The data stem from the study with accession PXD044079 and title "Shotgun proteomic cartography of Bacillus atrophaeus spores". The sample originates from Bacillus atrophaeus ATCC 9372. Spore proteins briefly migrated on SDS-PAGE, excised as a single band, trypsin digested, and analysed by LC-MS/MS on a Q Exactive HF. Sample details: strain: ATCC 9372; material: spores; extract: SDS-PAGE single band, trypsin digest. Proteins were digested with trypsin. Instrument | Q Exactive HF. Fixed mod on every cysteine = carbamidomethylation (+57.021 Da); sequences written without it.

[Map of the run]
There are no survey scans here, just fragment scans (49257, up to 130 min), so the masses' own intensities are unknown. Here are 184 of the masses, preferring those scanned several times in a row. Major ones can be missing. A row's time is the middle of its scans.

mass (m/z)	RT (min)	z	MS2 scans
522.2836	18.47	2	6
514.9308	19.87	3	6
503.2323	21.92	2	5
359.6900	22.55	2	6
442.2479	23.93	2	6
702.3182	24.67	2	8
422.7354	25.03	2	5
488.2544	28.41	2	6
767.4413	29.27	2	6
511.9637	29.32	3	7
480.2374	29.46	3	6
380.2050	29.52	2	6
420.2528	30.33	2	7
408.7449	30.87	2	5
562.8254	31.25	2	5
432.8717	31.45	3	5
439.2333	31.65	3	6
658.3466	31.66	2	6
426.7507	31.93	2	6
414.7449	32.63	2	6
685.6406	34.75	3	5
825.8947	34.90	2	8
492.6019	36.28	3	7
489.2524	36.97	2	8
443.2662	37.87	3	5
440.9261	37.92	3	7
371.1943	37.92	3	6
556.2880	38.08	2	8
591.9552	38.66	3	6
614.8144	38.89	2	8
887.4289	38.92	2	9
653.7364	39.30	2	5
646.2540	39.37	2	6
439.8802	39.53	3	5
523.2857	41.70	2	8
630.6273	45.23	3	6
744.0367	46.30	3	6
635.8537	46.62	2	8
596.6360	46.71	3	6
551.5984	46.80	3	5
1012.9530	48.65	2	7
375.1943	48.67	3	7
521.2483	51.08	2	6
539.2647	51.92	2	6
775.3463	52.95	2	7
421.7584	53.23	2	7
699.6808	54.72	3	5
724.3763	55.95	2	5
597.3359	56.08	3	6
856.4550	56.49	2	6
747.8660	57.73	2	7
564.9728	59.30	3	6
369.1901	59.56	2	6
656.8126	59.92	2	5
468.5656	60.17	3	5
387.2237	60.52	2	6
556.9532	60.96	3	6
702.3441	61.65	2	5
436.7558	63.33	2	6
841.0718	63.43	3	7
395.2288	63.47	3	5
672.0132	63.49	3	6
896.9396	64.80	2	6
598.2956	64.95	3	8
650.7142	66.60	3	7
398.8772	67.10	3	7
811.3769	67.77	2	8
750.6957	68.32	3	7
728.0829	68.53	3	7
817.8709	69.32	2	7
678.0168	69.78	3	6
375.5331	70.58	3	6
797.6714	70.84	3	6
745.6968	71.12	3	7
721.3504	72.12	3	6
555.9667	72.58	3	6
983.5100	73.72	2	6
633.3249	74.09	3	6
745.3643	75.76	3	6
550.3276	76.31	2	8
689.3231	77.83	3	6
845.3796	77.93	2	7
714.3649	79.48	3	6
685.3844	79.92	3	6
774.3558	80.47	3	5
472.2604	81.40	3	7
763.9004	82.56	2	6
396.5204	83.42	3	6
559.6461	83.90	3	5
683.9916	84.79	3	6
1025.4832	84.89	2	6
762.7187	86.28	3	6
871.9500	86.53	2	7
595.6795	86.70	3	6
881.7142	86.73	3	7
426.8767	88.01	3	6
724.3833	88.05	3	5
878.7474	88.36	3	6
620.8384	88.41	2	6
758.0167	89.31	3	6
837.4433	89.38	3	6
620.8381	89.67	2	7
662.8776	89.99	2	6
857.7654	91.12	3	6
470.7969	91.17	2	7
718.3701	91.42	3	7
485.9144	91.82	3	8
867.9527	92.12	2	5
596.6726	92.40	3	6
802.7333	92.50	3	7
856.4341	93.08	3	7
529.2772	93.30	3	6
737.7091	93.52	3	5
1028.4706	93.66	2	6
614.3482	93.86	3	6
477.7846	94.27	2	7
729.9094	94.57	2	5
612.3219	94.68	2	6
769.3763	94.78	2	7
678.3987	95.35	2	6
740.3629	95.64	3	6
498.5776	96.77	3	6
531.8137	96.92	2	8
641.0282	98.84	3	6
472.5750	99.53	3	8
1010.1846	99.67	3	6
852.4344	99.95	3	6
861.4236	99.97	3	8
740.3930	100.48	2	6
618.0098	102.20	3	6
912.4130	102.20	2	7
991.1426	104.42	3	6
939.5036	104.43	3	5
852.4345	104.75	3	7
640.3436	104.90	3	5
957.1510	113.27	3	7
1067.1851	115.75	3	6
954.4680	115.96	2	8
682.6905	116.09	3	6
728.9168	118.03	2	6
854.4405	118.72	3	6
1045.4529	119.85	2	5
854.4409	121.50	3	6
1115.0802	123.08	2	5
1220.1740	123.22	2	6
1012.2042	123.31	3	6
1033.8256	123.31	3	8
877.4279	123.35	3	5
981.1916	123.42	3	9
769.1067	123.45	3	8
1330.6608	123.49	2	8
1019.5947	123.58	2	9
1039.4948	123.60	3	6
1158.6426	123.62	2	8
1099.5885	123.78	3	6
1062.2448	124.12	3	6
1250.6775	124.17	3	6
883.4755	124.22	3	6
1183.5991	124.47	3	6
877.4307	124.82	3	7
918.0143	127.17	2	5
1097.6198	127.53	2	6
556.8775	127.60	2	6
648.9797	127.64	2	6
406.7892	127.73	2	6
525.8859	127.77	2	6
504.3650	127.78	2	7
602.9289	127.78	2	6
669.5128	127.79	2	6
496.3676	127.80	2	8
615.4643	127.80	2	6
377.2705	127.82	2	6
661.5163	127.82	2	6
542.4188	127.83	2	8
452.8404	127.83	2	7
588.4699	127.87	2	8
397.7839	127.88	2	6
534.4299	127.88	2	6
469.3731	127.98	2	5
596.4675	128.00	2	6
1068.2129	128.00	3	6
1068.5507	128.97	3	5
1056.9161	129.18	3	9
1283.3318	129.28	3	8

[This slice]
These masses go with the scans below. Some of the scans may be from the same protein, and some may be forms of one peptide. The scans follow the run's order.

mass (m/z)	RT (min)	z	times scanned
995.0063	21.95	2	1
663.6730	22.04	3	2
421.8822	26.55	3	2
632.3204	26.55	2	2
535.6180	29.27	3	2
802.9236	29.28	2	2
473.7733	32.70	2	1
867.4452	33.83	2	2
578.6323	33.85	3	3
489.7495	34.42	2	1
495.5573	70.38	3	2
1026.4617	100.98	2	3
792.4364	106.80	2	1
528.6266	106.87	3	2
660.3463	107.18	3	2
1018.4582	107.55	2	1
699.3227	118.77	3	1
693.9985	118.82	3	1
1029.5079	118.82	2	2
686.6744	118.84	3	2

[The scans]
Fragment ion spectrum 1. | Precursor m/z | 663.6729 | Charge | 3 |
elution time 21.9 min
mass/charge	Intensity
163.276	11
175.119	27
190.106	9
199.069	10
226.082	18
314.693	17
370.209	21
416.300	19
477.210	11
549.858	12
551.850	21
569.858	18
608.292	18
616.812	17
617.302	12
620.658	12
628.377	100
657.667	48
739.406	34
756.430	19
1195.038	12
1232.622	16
Call: ENQEKKPYTDQPDIKR
Chance of being right: 90%
Protein: Processing protease (BATR1942_06235, A0ABM5LWW2)
Annotation:
y1 175.119
b2-H2O 226.082
y5++ 314.693
y6-NH3++ 370.209
y3 416.300
b10-H2O++ 608.292
y10++ 616.812
b10++ 617.302
y15+++ 620.658
y5 628.377
p-H2O+++ 657.667
y6-NH3 739.406
y6 756.430
y10 1232.622

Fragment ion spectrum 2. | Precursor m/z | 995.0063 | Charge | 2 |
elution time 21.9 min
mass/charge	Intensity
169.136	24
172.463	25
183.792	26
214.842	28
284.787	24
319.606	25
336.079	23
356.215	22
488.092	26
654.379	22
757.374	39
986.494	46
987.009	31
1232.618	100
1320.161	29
Call: ENQEKKPYTDQPDIKR
Chance of being right: 60%
Also possible: other 40%
Protein: Processing protease (BATR1942_06235, A0ABM5LWW2), if the peptide is right
Annotation:
b6 757.374
p-NH3++ 986.494
y10 1232.618

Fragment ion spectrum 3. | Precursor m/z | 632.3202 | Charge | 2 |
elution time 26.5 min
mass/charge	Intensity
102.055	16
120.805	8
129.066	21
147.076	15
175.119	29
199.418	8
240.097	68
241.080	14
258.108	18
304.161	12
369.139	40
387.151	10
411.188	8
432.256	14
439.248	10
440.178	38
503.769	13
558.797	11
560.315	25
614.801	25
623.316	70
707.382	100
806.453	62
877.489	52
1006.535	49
Call: EQEAVFQKER
Chance of being right: 99%
Protein: Processing protease (BATR1942_06235, A0ABM5LWW2)
Annotation:
a1 102.055
y1 175.119
b2-H2O 240.097
b2-NH3 241.080
b2 258.108
y2 304.161
b3-H2O 369.139
b3 387.151
y3 432.256
y7++ 439.248
b4-H2O 440.178
y8++ 503.769
y9-H2O++ 558.797
y4 560.315
p-H2O++ 623.316
y5 707.382
y6 806.453
y7 877.489
y8 1006.535

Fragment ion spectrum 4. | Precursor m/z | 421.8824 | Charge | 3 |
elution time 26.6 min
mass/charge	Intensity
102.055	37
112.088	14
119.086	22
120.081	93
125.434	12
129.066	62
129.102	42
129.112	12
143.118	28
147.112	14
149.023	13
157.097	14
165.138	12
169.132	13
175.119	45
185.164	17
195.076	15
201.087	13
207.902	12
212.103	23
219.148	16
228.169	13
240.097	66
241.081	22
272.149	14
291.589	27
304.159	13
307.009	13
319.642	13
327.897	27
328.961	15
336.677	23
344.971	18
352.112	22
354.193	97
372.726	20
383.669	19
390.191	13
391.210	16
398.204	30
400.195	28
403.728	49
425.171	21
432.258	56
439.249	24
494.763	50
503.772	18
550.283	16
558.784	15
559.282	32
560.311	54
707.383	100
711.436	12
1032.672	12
Same neutral mass as scan 3, in a different charge state and at about the same time. Shared peaks include that scan's y1, y2, y3, y4, y5, y7++ and y8++.
Call: EQEAVFQKER
Chance of being right: 99%
Protein: Processing protease (BATR1942_06235, A0ABM5LWW2)
Annotation:
a1 102.055
Imm-R-NH3 112.088
Imm-F 120.081
Imm-R 129.112
y1 175.119
int(EA) 201.087
b2-H2O 240.097
b2-NH3 241.081
y4-NH3++ 272.149
y2 304.159
y5++ 354.193
y6++ 403.728
y3 432.258
y7++ 439.249
y8-H2O++ 494.763
y8++ 503.772
y9-H2O++ 558.784
y9-NH3++ 559.282
y4 560.311
y5 707.383

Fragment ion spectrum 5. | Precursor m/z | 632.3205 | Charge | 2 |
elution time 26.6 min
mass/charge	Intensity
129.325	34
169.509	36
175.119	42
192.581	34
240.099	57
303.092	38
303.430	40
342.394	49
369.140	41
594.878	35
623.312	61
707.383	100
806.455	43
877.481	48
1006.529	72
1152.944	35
Same precursor as scan 3 and at about the same time. Recurring here: scan 3's y1, y5, y6, y7 and y8.
Call: EQEAVFQKER
Chance of being right: 99%
Protein: Processing protease (BATR1942_06235, A0ABM5LWW2)
Annotation:
y1 175.119
b2-H2O 240.099
b3-H2O 369.140
p-H2O++ 623.312
y5 707.383
y6 806.455
y7 877.481
y8 1006.529

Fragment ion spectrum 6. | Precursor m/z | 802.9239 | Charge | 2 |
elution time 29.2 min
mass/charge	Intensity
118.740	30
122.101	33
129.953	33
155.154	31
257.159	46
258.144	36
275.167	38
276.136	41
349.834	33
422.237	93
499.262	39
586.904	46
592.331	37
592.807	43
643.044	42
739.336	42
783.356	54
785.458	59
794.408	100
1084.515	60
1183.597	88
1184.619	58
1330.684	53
Call: RNEVKEQEAVFQK
Chance of being right: 90%
Protein: Processing protease (BATR1942_06235, A0ABM5LWW2)
Annotation:
y2-H2O 257.159
y2-NH3 258.144
y2 275.167
y3 422.237
b4 499.262
y5 592.331
p-NH3++ 794.408
b9 1084.515
b10 1183.597
b11 1330.684

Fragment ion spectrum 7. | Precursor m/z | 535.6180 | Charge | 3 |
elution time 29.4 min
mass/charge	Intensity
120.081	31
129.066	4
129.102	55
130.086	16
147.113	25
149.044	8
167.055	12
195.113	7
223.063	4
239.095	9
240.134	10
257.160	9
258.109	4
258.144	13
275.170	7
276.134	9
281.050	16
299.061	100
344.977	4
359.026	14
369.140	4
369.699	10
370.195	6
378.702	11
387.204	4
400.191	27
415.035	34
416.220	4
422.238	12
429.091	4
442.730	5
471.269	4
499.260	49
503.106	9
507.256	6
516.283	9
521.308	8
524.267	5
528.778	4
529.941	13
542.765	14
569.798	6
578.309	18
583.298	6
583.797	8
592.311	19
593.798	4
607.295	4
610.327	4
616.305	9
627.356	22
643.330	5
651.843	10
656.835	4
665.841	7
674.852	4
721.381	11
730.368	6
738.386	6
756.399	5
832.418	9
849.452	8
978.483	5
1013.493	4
The same neutral mass as scan 6, at another charge and at about the same time. The peaks in common include scan 6's b4, y2 and y3.
Call: RNEVKEQEAVFQK
Chance of being right: 99%
Protein: Processing protease (BATR1942_06235, A0ABM5LWW2)
Annotation:
Imm-F 120.081
y1-H2O 129.102
y1-NH3 130.086
y1 147.113
y2-H2O 257.160
int(EQ) 258.109
y2-NH3 258.144
y2 275.170
int(FQ) 276.134
b6-H2O++ 369.699
b6-NH3++ 370.195
b6++ 378.702
b3 400.191
y7-H2O++ 416.220
y3 422.238
b7++ 442.730
a4 471.269
b4 499.260
b8++ 507.256
y4 521.308
p-NH3+++ 529.941
b9++ 542.765
b10-H2O++ 583.298
b10-NH3++ 583.797
b10++ 592.311
b5-NH3 610.327
b5 627.356
b11-H2O++ 656.835
b11++ 665.841
y6 721.381
b6-H2O 738.386
b6 756.399
y7-NH3 832.418
y7 849.452
y8 978.483
b8 1013.493

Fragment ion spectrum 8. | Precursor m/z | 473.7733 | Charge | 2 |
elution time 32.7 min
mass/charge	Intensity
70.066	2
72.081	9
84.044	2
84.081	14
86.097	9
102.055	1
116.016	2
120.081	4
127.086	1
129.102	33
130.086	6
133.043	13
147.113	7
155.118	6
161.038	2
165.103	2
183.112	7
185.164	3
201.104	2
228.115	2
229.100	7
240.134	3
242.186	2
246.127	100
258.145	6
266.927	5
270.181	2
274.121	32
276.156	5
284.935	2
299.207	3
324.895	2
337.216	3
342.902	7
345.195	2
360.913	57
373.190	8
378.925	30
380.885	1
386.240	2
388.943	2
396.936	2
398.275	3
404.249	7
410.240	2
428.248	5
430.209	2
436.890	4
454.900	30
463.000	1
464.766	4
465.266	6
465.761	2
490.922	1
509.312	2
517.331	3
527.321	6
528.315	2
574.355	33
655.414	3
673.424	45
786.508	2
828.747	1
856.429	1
Call: CLVGLKEK
Chance of being right: 99%
Protein: Processing protease (BATR1942_06235, A0ABM5LWW2)
Annotation:
Imm-V 72.081
Imm-E-H2O 84.044
Imm-K-NH3 84.081
Imm-L/I 86.097
Imm-E 102.055
y1-H2O 129.102
y1-NH3 130.086
a1 133.043
y1 147.113
int(LK) 242.186
a2 246.127
y2-H2O 258.145
int(LVG) 270.181
b2 274.121
y2 276.156
int(GLK) 299.207
y6++ 337.216
a3 345.195
b3 373.190
y3-H2O 386.240
int(VGLK) 398.275
y3 404.249
int(GLKE) 428.248
b4 430.209
p-H2O++ 464.766
y4 517.331
y5 574.355
y6-H2O 655.414
y6 673.424
y7 786.508

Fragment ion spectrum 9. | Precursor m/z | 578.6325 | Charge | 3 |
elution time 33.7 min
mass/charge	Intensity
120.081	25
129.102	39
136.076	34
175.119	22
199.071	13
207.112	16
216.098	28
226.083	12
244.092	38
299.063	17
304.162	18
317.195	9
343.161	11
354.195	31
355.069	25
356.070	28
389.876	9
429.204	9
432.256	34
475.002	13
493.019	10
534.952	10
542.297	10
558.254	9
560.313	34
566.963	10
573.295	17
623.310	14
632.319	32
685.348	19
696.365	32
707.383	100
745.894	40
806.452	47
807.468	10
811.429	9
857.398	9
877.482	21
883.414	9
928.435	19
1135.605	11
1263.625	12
Compared with scan 5, the neutral mass is about 470.25 Da heavier. The peaks in common include scan 5's y1, y5, y6 and y7.
Call: NEVKEQEAVFQKER
Chance of being right: 99%
Protein: Processing protease (BATR1942_06235, A0ABM5LWW2)
Annotation:
Imm-F 120.081
y1 175.119
a2 216.098
b2-H2O 226.083
b2 244.092
y2 304.162
b3 343.161
y5++ 354.195
b7++ 429.204
y3 432.256
y4 560.313
y10-H2O++ 623.310
y10++ 632.319
y11++ 696.365
y5 707.383
y12++ 745.894
y6 806.452
b7 857.398
y7 877.482
b8 928.435
y10 1263.625

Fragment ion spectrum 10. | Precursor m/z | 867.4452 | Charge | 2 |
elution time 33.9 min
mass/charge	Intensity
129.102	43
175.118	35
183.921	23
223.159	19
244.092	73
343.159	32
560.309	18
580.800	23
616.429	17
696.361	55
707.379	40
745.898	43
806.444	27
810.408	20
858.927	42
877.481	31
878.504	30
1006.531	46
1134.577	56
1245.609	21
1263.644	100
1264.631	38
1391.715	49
Same neutral mass as scan 9, in a different charge state and at about the same time. Recurring here: that scan's y1, y4, y5, y6, y7, y10, y11++ and y12++.
Call: NEVKEQEAVFQKER
Chance of being right: 99%
Protein: Processing protease (BATR1942_06235, A0ABM5LWW2)
Annotation:
y1 175.118
b2 244.092
b3 343.159
y4 560.309
y11++ 696.361
y5 707.379
y12++ 745.898
y6 806.444
y13++ 810.408
p-NH3++ 858.927
y7 877.481
y8 1006.531
y9 1134.577
y10-H2O 1245.609
y10 1263.644
y11 1391.715

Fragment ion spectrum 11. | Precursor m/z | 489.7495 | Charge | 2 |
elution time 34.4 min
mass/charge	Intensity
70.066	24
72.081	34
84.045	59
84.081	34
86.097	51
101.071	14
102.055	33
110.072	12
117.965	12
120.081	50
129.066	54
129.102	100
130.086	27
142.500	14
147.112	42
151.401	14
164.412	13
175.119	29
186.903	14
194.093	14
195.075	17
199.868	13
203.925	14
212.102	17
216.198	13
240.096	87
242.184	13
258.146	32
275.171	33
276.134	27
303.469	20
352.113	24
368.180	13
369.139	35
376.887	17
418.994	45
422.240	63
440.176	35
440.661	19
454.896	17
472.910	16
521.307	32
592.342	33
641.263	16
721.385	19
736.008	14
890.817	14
Compared with scan 4, this peptide measures about 285.14 Da lighter. Shifted by that mass: scan 4's y3 to 147.112 (y1 here), y4 to 275.171 (y2 here), y5 to 422.240 (y3 here).
Call: EQEAVFQK
Chance of being right: 99%
Protein: Processing protease (BATR1942_06235, A0ABM5LWW2)
Annotation:
Imm-V 72.081
Imm-E-H2O 84.045
Imm-K-NH3 84.081
Imm-Q 101.071
a1 102.055
Imm-F 120.081
y1-H2O 129.102
y1-NH3 130.086
y1 147.112
b2-H2O 240.096
y2-NH3 258.146
y2 275.171
int(FQ) 276.134
b3-H2O 369.139
y3 422.240
b4-H2O 440.176
y4 521.307
y5 592.342
y6 721.385

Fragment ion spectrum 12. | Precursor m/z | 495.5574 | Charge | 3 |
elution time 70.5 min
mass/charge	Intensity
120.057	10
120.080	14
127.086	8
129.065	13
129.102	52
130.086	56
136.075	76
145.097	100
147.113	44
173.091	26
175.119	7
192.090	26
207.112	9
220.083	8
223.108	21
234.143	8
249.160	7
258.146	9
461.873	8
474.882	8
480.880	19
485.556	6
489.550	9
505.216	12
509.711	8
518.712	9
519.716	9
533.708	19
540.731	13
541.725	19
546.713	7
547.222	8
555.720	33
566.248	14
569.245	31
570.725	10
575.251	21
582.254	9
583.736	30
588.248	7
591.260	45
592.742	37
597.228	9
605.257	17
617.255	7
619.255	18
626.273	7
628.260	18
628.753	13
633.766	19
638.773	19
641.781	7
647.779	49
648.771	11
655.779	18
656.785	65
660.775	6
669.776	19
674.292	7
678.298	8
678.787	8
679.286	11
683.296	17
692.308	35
Call: no reliable match

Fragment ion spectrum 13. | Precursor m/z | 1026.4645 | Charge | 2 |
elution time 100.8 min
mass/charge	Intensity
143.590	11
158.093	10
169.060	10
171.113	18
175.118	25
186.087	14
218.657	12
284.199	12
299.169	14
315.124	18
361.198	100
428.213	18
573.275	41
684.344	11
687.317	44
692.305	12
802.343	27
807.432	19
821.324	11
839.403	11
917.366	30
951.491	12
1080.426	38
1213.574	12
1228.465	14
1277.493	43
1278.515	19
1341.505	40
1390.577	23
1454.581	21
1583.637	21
Call: GIIGQEINM[Oxidation]YDDNPDWR
Chance of being right: 99%
Protein: Processing protease (BATR1942_06235, A0ABM5LWW2)
Annotation:
y1-NH3 158.093
b2 171.113
y1 175.118
int(GQ) 186.087
b3 284.199
int(IGQ) 299.169
y2 361.198
int(IGQE) 428.213
y4 573.275
y5 687.317
y6 802.343
b8-H2O 807.432
y7 917.366
y8 1080.426
y10 1341.505
y11 1454.581
y12 1583.637

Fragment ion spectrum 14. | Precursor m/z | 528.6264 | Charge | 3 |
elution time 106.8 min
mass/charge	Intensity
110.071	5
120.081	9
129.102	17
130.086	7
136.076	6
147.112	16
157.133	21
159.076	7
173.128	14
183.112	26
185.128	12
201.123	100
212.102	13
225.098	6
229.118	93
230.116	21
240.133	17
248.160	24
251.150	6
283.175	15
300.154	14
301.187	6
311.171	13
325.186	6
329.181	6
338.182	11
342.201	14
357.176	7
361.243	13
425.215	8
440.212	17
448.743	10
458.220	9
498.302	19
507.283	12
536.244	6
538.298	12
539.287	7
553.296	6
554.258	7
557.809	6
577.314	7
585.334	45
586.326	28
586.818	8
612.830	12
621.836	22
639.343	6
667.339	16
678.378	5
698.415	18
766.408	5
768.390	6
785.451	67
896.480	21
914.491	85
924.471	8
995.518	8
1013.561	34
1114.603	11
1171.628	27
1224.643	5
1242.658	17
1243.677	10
Call: IDIAGTVESISHITK
Chance of being right: 99%
Protein: Processing protease (BATR1942_06235, A0ABM5LWW2)
Annotation:
Imm-H 110.071
y1-H2O 129.102
y1-NH3 130.086
y1 147.112
int(IA-CO) 157.133
int(GT) 159.076
int(IA) 185.128
a2 201.123
int(SH) 225.098
b2 229.118
y2 248.160
int(HI) 251.150
int(DIA) 300.154
int(AGTV) 329.181
int(ISH) 338.182
b3 342.201
int(DIAG) 357.176
y3 361.243
int(SISH) 425.215
y8-H2O++ 448.743
y4 498.302
y9++ 507.283
b6-H2O 553.296
y10++ 557.809
y11-H2O++ 577.314
y5 585.334
y12-H2O++ 612.830
y12++ 621.836
y13++ 678.378
y6 698.415
y7 785.451
y8-H2O 896.480
y8 914.491
y9 1013.561
y10 1114.603
y11 1171.628
y12 1242.658

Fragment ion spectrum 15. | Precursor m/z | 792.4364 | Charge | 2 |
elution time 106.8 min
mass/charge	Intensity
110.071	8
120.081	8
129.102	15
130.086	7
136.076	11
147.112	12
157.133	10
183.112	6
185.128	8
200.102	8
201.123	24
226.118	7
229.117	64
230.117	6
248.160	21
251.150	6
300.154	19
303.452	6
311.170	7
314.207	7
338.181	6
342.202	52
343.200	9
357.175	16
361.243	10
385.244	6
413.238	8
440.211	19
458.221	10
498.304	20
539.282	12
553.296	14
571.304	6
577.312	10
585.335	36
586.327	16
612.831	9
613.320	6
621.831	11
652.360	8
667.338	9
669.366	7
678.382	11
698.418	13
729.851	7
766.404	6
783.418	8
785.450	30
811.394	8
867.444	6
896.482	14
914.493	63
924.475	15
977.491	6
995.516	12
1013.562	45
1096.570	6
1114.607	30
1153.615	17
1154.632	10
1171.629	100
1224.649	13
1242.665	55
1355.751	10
Same neutral mass as scan 14, in a different charge state and at about the same time. The peaks in common include that scan's y7, y8, y9, y10, y11, y12, y12++ and y13++.
Call: IDIAGTVESISHITK
Chance of being right: 99%
Protein: Processing protease (BATR1942_06235, A0ABM5LWW2)
Annotation:
Imm-H 110.071
y1-H2O 129.102
y1-NH3 130.086
y1 147.112
int(IA-CO) 157.133
int(IA) 185.128
a2 201.123
b2 229.117
y2 248.160
int(HI) 251.150
int(DIA) 300.154
a3 314.207
int(ISH) 338.181
b3 342.202
int(DIAG) 357.175
y3 361.243
a4 385.244
b4 413.238
y4 498.304
b6-H2O 553.296
b6 571.304
y11-H2O++ 577.312
y5 585.335
y12-H2O++ 612.831
y12-NH3++ 613.320
y12++ 621.831
b7-H2O 652.360
y13++ 678.382
y6 698.418
y7 785.450
y8-H2O 896.482
y8 914.493
y9 1013.562
y10 1114.607
y11-H2O 1153.615
y11 1171.629
y12-H2O 1224.649
y12 1242.665
y13 1355.751

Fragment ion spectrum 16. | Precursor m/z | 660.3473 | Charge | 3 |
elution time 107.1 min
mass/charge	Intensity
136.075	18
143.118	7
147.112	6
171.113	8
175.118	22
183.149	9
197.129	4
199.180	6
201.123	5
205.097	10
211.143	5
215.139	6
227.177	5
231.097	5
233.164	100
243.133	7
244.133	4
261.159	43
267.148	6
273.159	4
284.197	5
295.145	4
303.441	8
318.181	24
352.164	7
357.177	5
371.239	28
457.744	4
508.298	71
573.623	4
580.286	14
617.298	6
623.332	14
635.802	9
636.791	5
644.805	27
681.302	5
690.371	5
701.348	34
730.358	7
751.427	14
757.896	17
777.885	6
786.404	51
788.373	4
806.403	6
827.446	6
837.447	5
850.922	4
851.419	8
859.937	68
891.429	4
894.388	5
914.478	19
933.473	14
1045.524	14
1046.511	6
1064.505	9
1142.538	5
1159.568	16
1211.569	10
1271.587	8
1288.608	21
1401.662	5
Call: LFFGLIENMYKDHPVR
Chance of being right: 99%
Protein: Processing protease (BATR1942_06235, A0ABM5LWW2)
Annotation:
Imm-Y 136.075
int(GL-CO) 143.118
int(GL) 171.113
y1 175.118
int(PV) 197.129
int(LI-CO) 199.180
int(FG) 205.097
int(IE-CO) 215.139
int(LI) 227.177
a2 233.164
int(IE) 243.133
b2 261.159
int(FF-CO) 267.148
int(GLI) 284.197
int(FF) 295.145
int(FGL) 318.181
int(FFG) 352.164
int(IEN) 357.177
y3 371.239
y7++ 457.744
y4 508.298
y14+++ 573.623
y9++ 580.286
y5 623.332
y10-H2O++ 635.802
y10++ 644.805
y11++ 701.348
y6 751.427
y12++ 757.896
y13-NH3++ 777.885
y13++ 786.404
y14-H2O++ 850.922
y14-NH3++ 851.419
y14++ 859.937
y7 914.478
y15++ 933.473
y8 1045.524
y9-NH3 1142.538
y9 1159.568
b10-NH3 1211.569
y10-NH3 1271.587
y10 1288.608

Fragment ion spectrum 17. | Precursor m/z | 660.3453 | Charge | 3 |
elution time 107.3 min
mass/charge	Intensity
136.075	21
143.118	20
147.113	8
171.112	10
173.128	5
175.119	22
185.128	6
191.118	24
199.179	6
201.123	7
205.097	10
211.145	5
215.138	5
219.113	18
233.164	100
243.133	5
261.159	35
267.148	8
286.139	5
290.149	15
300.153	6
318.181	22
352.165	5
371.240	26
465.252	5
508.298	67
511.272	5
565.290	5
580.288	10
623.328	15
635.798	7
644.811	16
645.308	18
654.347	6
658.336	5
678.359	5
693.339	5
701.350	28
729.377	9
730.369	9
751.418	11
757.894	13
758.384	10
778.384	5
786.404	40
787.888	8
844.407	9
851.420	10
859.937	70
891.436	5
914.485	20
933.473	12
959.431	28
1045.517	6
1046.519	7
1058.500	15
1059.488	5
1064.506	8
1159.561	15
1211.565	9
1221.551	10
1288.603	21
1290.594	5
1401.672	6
The same precursor as scan 16 and at about the same time. Recurring here: scan 16's y9++, y10, y10++, y11++, y12++, y13++, y14++ and y15++.
Call: LFFGLIENMYKDHPVR
Chance of being right: 99%
Protein: Processing protease (BATR1942_06235, A0ABM5LWW2)
Annotation:
Imm-Y 136.075
int(GL-CO) 143.118
int(GL) 171.112
y1 175.119
int(FG) 205.097
int(IE-CO) 215.138
a2 233.164
int(IE) 243.133
b2 261.159
int(FGL) 318.181
int(FFG) 352.165
y3 371.240
b4 465.252
y4 508.298
y9++ 580.288
y5 623.328
y10-H2O++ 635.798
y10++ 644.811
y10++ isotope 645.308
p-H2O+++ 654.347
y11++ 701.350
y6 751.418
y12++ 757.894
y13++ 786.404
b14-H2O++ 844.407
y14-NH3++ 851.420
y14++ 859.937
y7 914.485
y15++ 933.473
y8 1045.517
y8 isotope 1046.519
y9 1159.561
b10-NH3 1211.565
y10 1288.603

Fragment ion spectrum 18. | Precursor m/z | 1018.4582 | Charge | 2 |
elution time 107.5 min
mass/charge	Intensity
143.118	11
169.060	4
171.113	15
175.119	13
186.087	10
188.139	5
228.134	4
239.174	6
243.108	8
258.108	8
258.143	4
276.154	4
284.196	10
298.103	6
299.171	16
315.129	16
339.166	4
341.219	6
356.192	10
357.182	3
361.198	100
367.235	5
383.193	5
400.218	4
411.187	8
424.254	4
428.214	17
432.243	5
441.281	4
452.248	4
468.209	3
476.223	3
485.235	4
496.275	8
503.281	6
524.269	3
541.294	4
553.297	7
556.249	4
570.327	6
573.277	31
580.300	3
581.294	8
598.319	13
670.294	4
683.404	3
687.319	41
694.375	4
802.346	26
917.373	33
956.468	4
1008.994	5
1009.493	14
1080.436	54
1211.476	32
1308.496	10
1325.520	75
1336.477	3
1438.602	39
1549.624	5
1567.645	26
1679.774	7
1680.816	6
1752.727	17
Against scan 13, the neutral mass is about 16.01 Da lighter. Shared peaks include scan 13's b3, y1, y2, y4, y5, y6, y7 and y8. Shifted by that mass: scan 13's y10 to 1325.520, y12 to 1567.645.
Call: GIIGQEINMYDDNPDWR
Chance of being right: 99%
Protein: Processing protease (BATR1942_06235, A0ABM5LWW2)
Annotation:
a2 143.118
b2 171.113
y1 175.119
int(GQ) 186.087
int(IN) 228.134
int(QE) 258.108
b3 284.196
int(IGQ) 299.171
int(GQE) 315.129
b4 341.219
y2 361.198
int(IGQE) 428.214
b5-NH3 452.248
y3 476.223
int(QEIN) 485.235
y4-NH3 556.249
a6 570.327
y4 573.277
b6-NH3 581.294
b6 598.319
y5-NH3 670.294
y5 687.319
b7-NH3 694.375
y6 802.346
y7 917.373
y8 1080.436
y9 1211.476
y10-NH3 1308.496
y10 1325.520
y11 1438.602
y12-H2O 1549.624
y12 1567.645
y14 1752.727

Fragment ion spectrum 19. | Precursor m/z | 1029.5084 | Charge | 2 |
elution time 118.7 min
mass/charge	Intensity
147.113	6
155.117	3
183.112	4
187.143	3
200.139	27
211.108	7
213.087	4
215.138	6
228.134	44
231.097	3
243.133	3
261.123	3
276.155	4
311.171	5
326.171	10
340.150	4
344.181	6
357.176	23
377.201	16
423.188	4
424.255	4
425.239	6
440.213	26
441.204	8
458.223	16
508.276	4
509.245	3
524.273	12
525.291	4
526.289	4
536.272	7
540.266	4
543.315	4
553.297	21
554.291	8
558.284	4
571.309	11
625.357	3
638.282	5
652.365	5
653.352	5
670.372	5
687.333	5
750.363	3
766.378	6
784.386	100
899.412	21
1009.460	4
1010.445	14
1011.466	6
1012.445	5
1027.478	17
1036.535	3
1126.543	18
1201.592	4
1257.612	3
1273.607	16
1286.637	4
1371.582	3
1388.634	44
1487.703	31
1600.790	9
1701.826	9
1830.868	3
Call: NLETLVDFVQDPYFTEK
Chance of being right: 99%
Protein: Processing protease (BATR1942_06235, A0ABM5LWW2)
Annotation:
y1 147.113
int(TL-CO) 187.143
a2 200.139
b2-NH3 211.108
int(DP) 213.087
int(TL) 215.138
b2 228.134
int(ET) 231.097
int(LE) 243.133
int(PY) 261.123
y2 276.155
int(LET-H2O) 326.171
b3-NH3 340.150
int(LET) 344.181
b3 357.176
y3 377.201
b4-H2O 440.213
b4 458.223
y4 524.273
a5 543.315
b5-H2O 553.297
b5 571.309
int(PYFTE) 638.282
b6-H2O 652.365
b6-NH3 653.352
b6 670.372
y5 687.333
y6-H2O 766.378
y6 784.386
y7 899.412
y8-H2O 1009.460
y8-NH3 1010.445
y8 1027.478
y9 1126.543
b11-NH3 1257.612
y10 1273.607
y11 1388.634
y12 1487.703
y13 1600.790
y14 1701.826
y15 1830.868

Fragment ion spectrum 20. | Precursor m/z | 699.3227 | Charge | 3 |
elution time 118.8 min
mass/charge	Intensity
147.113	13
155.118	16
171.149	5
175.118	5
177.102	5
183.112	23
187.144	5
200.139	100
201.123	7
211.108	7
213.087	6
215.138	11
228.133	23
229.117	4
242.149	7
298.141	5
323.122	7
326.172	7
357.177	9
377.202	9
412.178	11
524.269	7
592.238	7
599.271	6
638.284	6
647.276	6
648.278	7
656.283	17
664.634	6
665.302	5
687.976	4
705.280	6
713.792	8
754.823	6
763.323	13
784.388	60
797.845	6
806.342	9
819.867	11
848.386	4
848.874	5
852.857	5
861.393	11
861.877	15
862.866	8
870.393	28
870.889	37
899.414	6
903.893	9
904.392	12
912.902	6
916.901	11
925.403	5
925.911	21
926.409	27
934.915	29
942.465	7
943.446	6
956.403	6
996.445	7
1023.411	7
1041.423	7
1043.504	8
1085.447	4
Relative to scan 19, the neutral mass is about 37.94 Da heavier. Shared peaks include that scan's b2, b3, y1, y3, y4, y6 and y7.
Call: NLETLVDFVQDPYFTEK with a calcium ion in place of two protons (+37.947 Da); the site is not settled
Chance of being right: 90%
Protein: Processing protease (BATR1942_06235, A0ABM5LWW2)
Annotation:
y1 147.113
int(TL-CO) 187.144
a2 200.139
b2-NH3 211.108
int(DP) 213.087
int(TL) 215.138
b2 228.133
b3 357.177
y3 377.202
y4 524.269
int(PYFTE) 638.284
y11-NH3++ 705.280
y11++ 713.792
y12-NH3++ 754.823
y12++ 763.323
y6 784.388
y13++ 819.867
y14-H2O++ 861.393
y14-NH3++ 861.877
y14++ 870.393
y14++ isotope 870.889
y7 899.414
y15-H2O++ 925.911
y15-NH3++ 926.409
y15++ 934.915

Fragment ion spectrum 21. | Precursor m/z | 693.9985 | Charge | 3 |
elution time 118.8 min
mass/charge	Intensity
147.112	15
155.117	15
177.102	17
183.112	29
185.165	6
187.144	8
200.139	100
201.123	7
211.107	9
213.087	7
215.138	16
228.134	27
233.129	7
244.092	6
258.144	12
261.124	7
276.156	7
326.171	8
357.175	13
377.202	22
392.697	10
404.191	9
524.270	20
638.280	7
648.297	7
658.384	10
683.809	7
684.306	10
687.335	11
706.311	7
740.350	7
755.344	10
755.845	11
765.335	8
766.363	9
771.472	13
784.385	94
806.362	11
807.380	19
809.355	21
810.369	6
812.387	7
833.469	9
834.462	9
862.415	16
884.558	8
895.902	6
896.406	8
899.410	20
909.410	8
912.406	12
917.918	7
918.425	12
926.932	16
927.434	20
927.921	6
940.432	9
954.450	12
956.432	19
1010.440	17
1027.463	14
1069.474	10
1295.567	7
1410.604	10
Call: no confident match

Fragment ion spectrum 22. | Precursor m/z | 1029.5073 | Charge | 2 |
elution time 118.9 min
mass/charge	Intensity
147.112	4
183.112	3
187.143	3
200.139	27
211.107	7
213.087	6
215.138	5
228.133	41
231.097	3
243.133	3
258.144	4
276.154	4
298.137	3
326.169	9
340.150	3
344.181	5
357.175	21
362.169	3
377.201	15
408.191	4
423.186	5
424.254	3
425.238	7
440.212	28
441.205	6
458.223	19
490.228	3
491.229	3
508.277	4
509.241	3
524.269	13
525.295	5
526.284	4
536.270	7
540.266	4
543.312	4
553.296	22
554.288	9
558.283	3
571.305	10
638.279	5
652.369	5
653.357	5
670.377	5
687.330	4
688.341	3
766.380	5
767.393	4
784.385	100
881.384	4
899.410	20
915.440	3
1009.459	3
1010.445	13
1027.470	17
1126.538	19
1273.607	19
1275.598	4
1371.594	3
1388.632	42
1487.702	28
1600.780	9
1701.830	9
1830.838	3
The same precursor as scan 19 and at about the same time. The peaks in common include that scan's y7, y8, y9, y10, y11, y12, y13 and y14.
Call: NLETLVDFVQDPYFTEK
Chance of being right: 99%
Protein: Processing protease (BATR1942_06235, A0ABM5LWW2)
Annotation:
y1 147.112
int(TL-CO) 187.143
a2 200.139
b2-NH3 211.107
int(DP) 213.087
int(TL) 215.138
b2 228.133
int(ET) 231.097
int(LE) 243.133
y2-H2O 258.144
y2 276.154
int(LET-H2O) 326.169
b3-NH3 340.150
int(LET) 344.181
b3 357.175
int(VDF) 362.169
y3 377.201
int(PYF) 408.191
b4-H2O 440.212
b4 458.223
int(DFVQ) 490.228
int(PYFT) 509.241
y4 524.269
a5 543.312
b5-H2O 553.296
b5 571.305
int(PYFTE) 638.279
b6-H2O 652.369
b6 670.377
y5 687.330
y6-H2O 766.380
b7-H2O 767.393
y6 784.385
y7 899.410
b8-NH3 915.440
y8-H2O 1009.459
y8-NH3 1010.445
y8 1027.470
y9 1126.538
y10 1273.607
y11-NH3 1371.594
y11 1388.632
y12 1487.702
y13 1600.780
y14 1701.830

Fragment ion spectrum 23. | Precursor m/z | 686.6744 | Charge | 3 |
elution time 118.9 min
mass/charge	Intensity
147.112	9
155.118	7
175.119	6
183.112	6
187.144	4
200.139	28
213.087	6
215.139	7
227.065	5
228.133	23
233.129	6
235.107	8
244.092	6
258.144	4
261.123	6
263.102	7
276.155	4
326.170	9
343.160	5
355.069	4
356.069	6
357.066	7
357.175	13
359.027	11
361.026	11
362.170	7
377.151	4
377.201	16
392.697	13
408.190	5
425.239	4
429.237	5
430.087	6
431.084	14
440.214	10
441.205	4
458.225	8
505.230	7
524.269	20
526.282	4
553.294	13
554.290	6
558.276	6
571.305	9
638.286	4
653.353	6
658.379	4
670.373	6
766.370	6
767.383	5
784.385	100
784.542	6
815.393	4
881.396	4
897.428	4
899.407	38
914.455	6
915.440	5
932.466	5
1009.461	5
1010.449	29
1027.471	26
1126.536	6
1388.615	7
Same neutral mass as scan 19, at another charge and at about the same time. Shared peaks include that scan's y1, y2, y3, y4, y6, y7, y8 and y9.
Call: NLETLVDFVQDPYFTEK
Chance of being right: 99%
Protein: Processing protease (BATR1942_06235, A0ABM5LWW2)
Annotation:
y1 147.112
int(TL-CO) 187.144
a2 200.139
int(DP) 213.087
int(TL) 215.139
b2 228.133
int(PY-CO) 233.129
int(DF-CO) 235.107
int(QD) 244.092
y2-H2O 258.144
int(PY) 261.123
int(DF) 263.102
y2 276.155
int(VQD) 343.160
b3 357.175
int(VDF) 362.170
y3 377.201
y6++ 392.697
int(PYF) 408.190
b4-H2O 440.214
y7-H2O++ 441.205
b4 458.225
y8-H2O++ 505.230
y4 524.269
b5-H2O 553.294
b5 571.305
b6-NH3 653.353
b6 670.373
y6-H2O 766.370
b7-H2O 767.383
y6 784.385
y7-H2O 881.396
y7 899.407
b8-H2O 914.455
b8-NH3 915.440
b8 932.466
y8-H2O 1009.461
y8-NH3 1010.449
y8 1027.471
y9 1126.536

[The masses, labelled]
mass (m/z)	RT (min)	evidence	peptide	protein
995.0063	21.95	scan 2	ENQEKKPYTDQPDIKR (uncertain)	Processing protease (A0ABM5LWW2), if the peptide is right
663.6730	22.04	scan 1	ENQEKKPYTDQPDIKR	Processing protease (A0ABM5LWW2)
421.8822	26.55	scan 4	EQEAVFQKER	Processing protease (A0ABM5LWW2)
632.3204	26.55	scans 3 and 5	EQEAVFQKER	Processing protease (A0ABM5LWW2)
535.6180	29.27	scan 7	RNEVKEQEAVFQK	Processing protease (A0ABM5LWW2)
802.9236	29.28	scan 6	RNEVKEQEAVFQK	Processing protease (A0ABM5LWW2)
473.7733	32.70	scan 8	CLVGLKEK	Processing protease (A0ABM5LWW2)
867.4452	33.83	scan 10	NEVKEQEAVFQKER	Processing protease (A0ABM5LWW2)
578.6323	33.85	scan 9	NEVKEQEAVFQKER	Processing protease (A0ABM5LWW2)
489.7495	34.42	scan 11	EQEAVFQK	Processing protease (A0ABM5LWW2)
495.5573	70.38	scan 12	unlabelled	-
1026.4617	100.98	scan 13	GIIGQEINM[Oxidation]YDDNPDWR	Processing protease (A0ABM5LWW2)
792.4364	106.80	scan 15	IDIAGTVESISHITK	Processing protease (A0ABM5LWW2)
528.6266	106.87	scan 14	IDIAGTVESISHITK	Processing protease (A0ABM5LWW2)
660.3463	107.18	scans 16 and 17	LFFGLIENMYKDHPVR	Processing protease (A0ABM5LWW2)
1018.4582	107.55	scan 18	GIIGQEINMYDDNPDWR	Processing protease (A0ABM5LWW2)
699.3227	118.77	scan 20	NLETLVDFVQDPYFTEK + a calcium ion in place of two protons (+37.947 Da) (site open)	Processing protease (A0ABM5LWW2)
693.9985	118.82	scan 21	unlabelled	-
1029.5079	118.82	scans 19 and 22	NLETLVDFVQDPYFTEK	Processing protease (A0ABM5LWW2)
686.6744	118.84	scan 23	NLETLVDFVQDPYFTEK	Processing protease (A0ABM5LWW2)

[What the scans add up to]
- Scans 1, 3, 4, 5, 6, 7, 8, 9, 10, 11, 13, 14, 15, 16, 17, 18, 19, 20, 22 and 23: 10 peptides of Processing protease (BATR1942_06235, A0ABM5LWW2). These scans cover residues 115-131, 138-185, 220-249 and 260-267 of its 428 residues. Scan 2 may belong here too.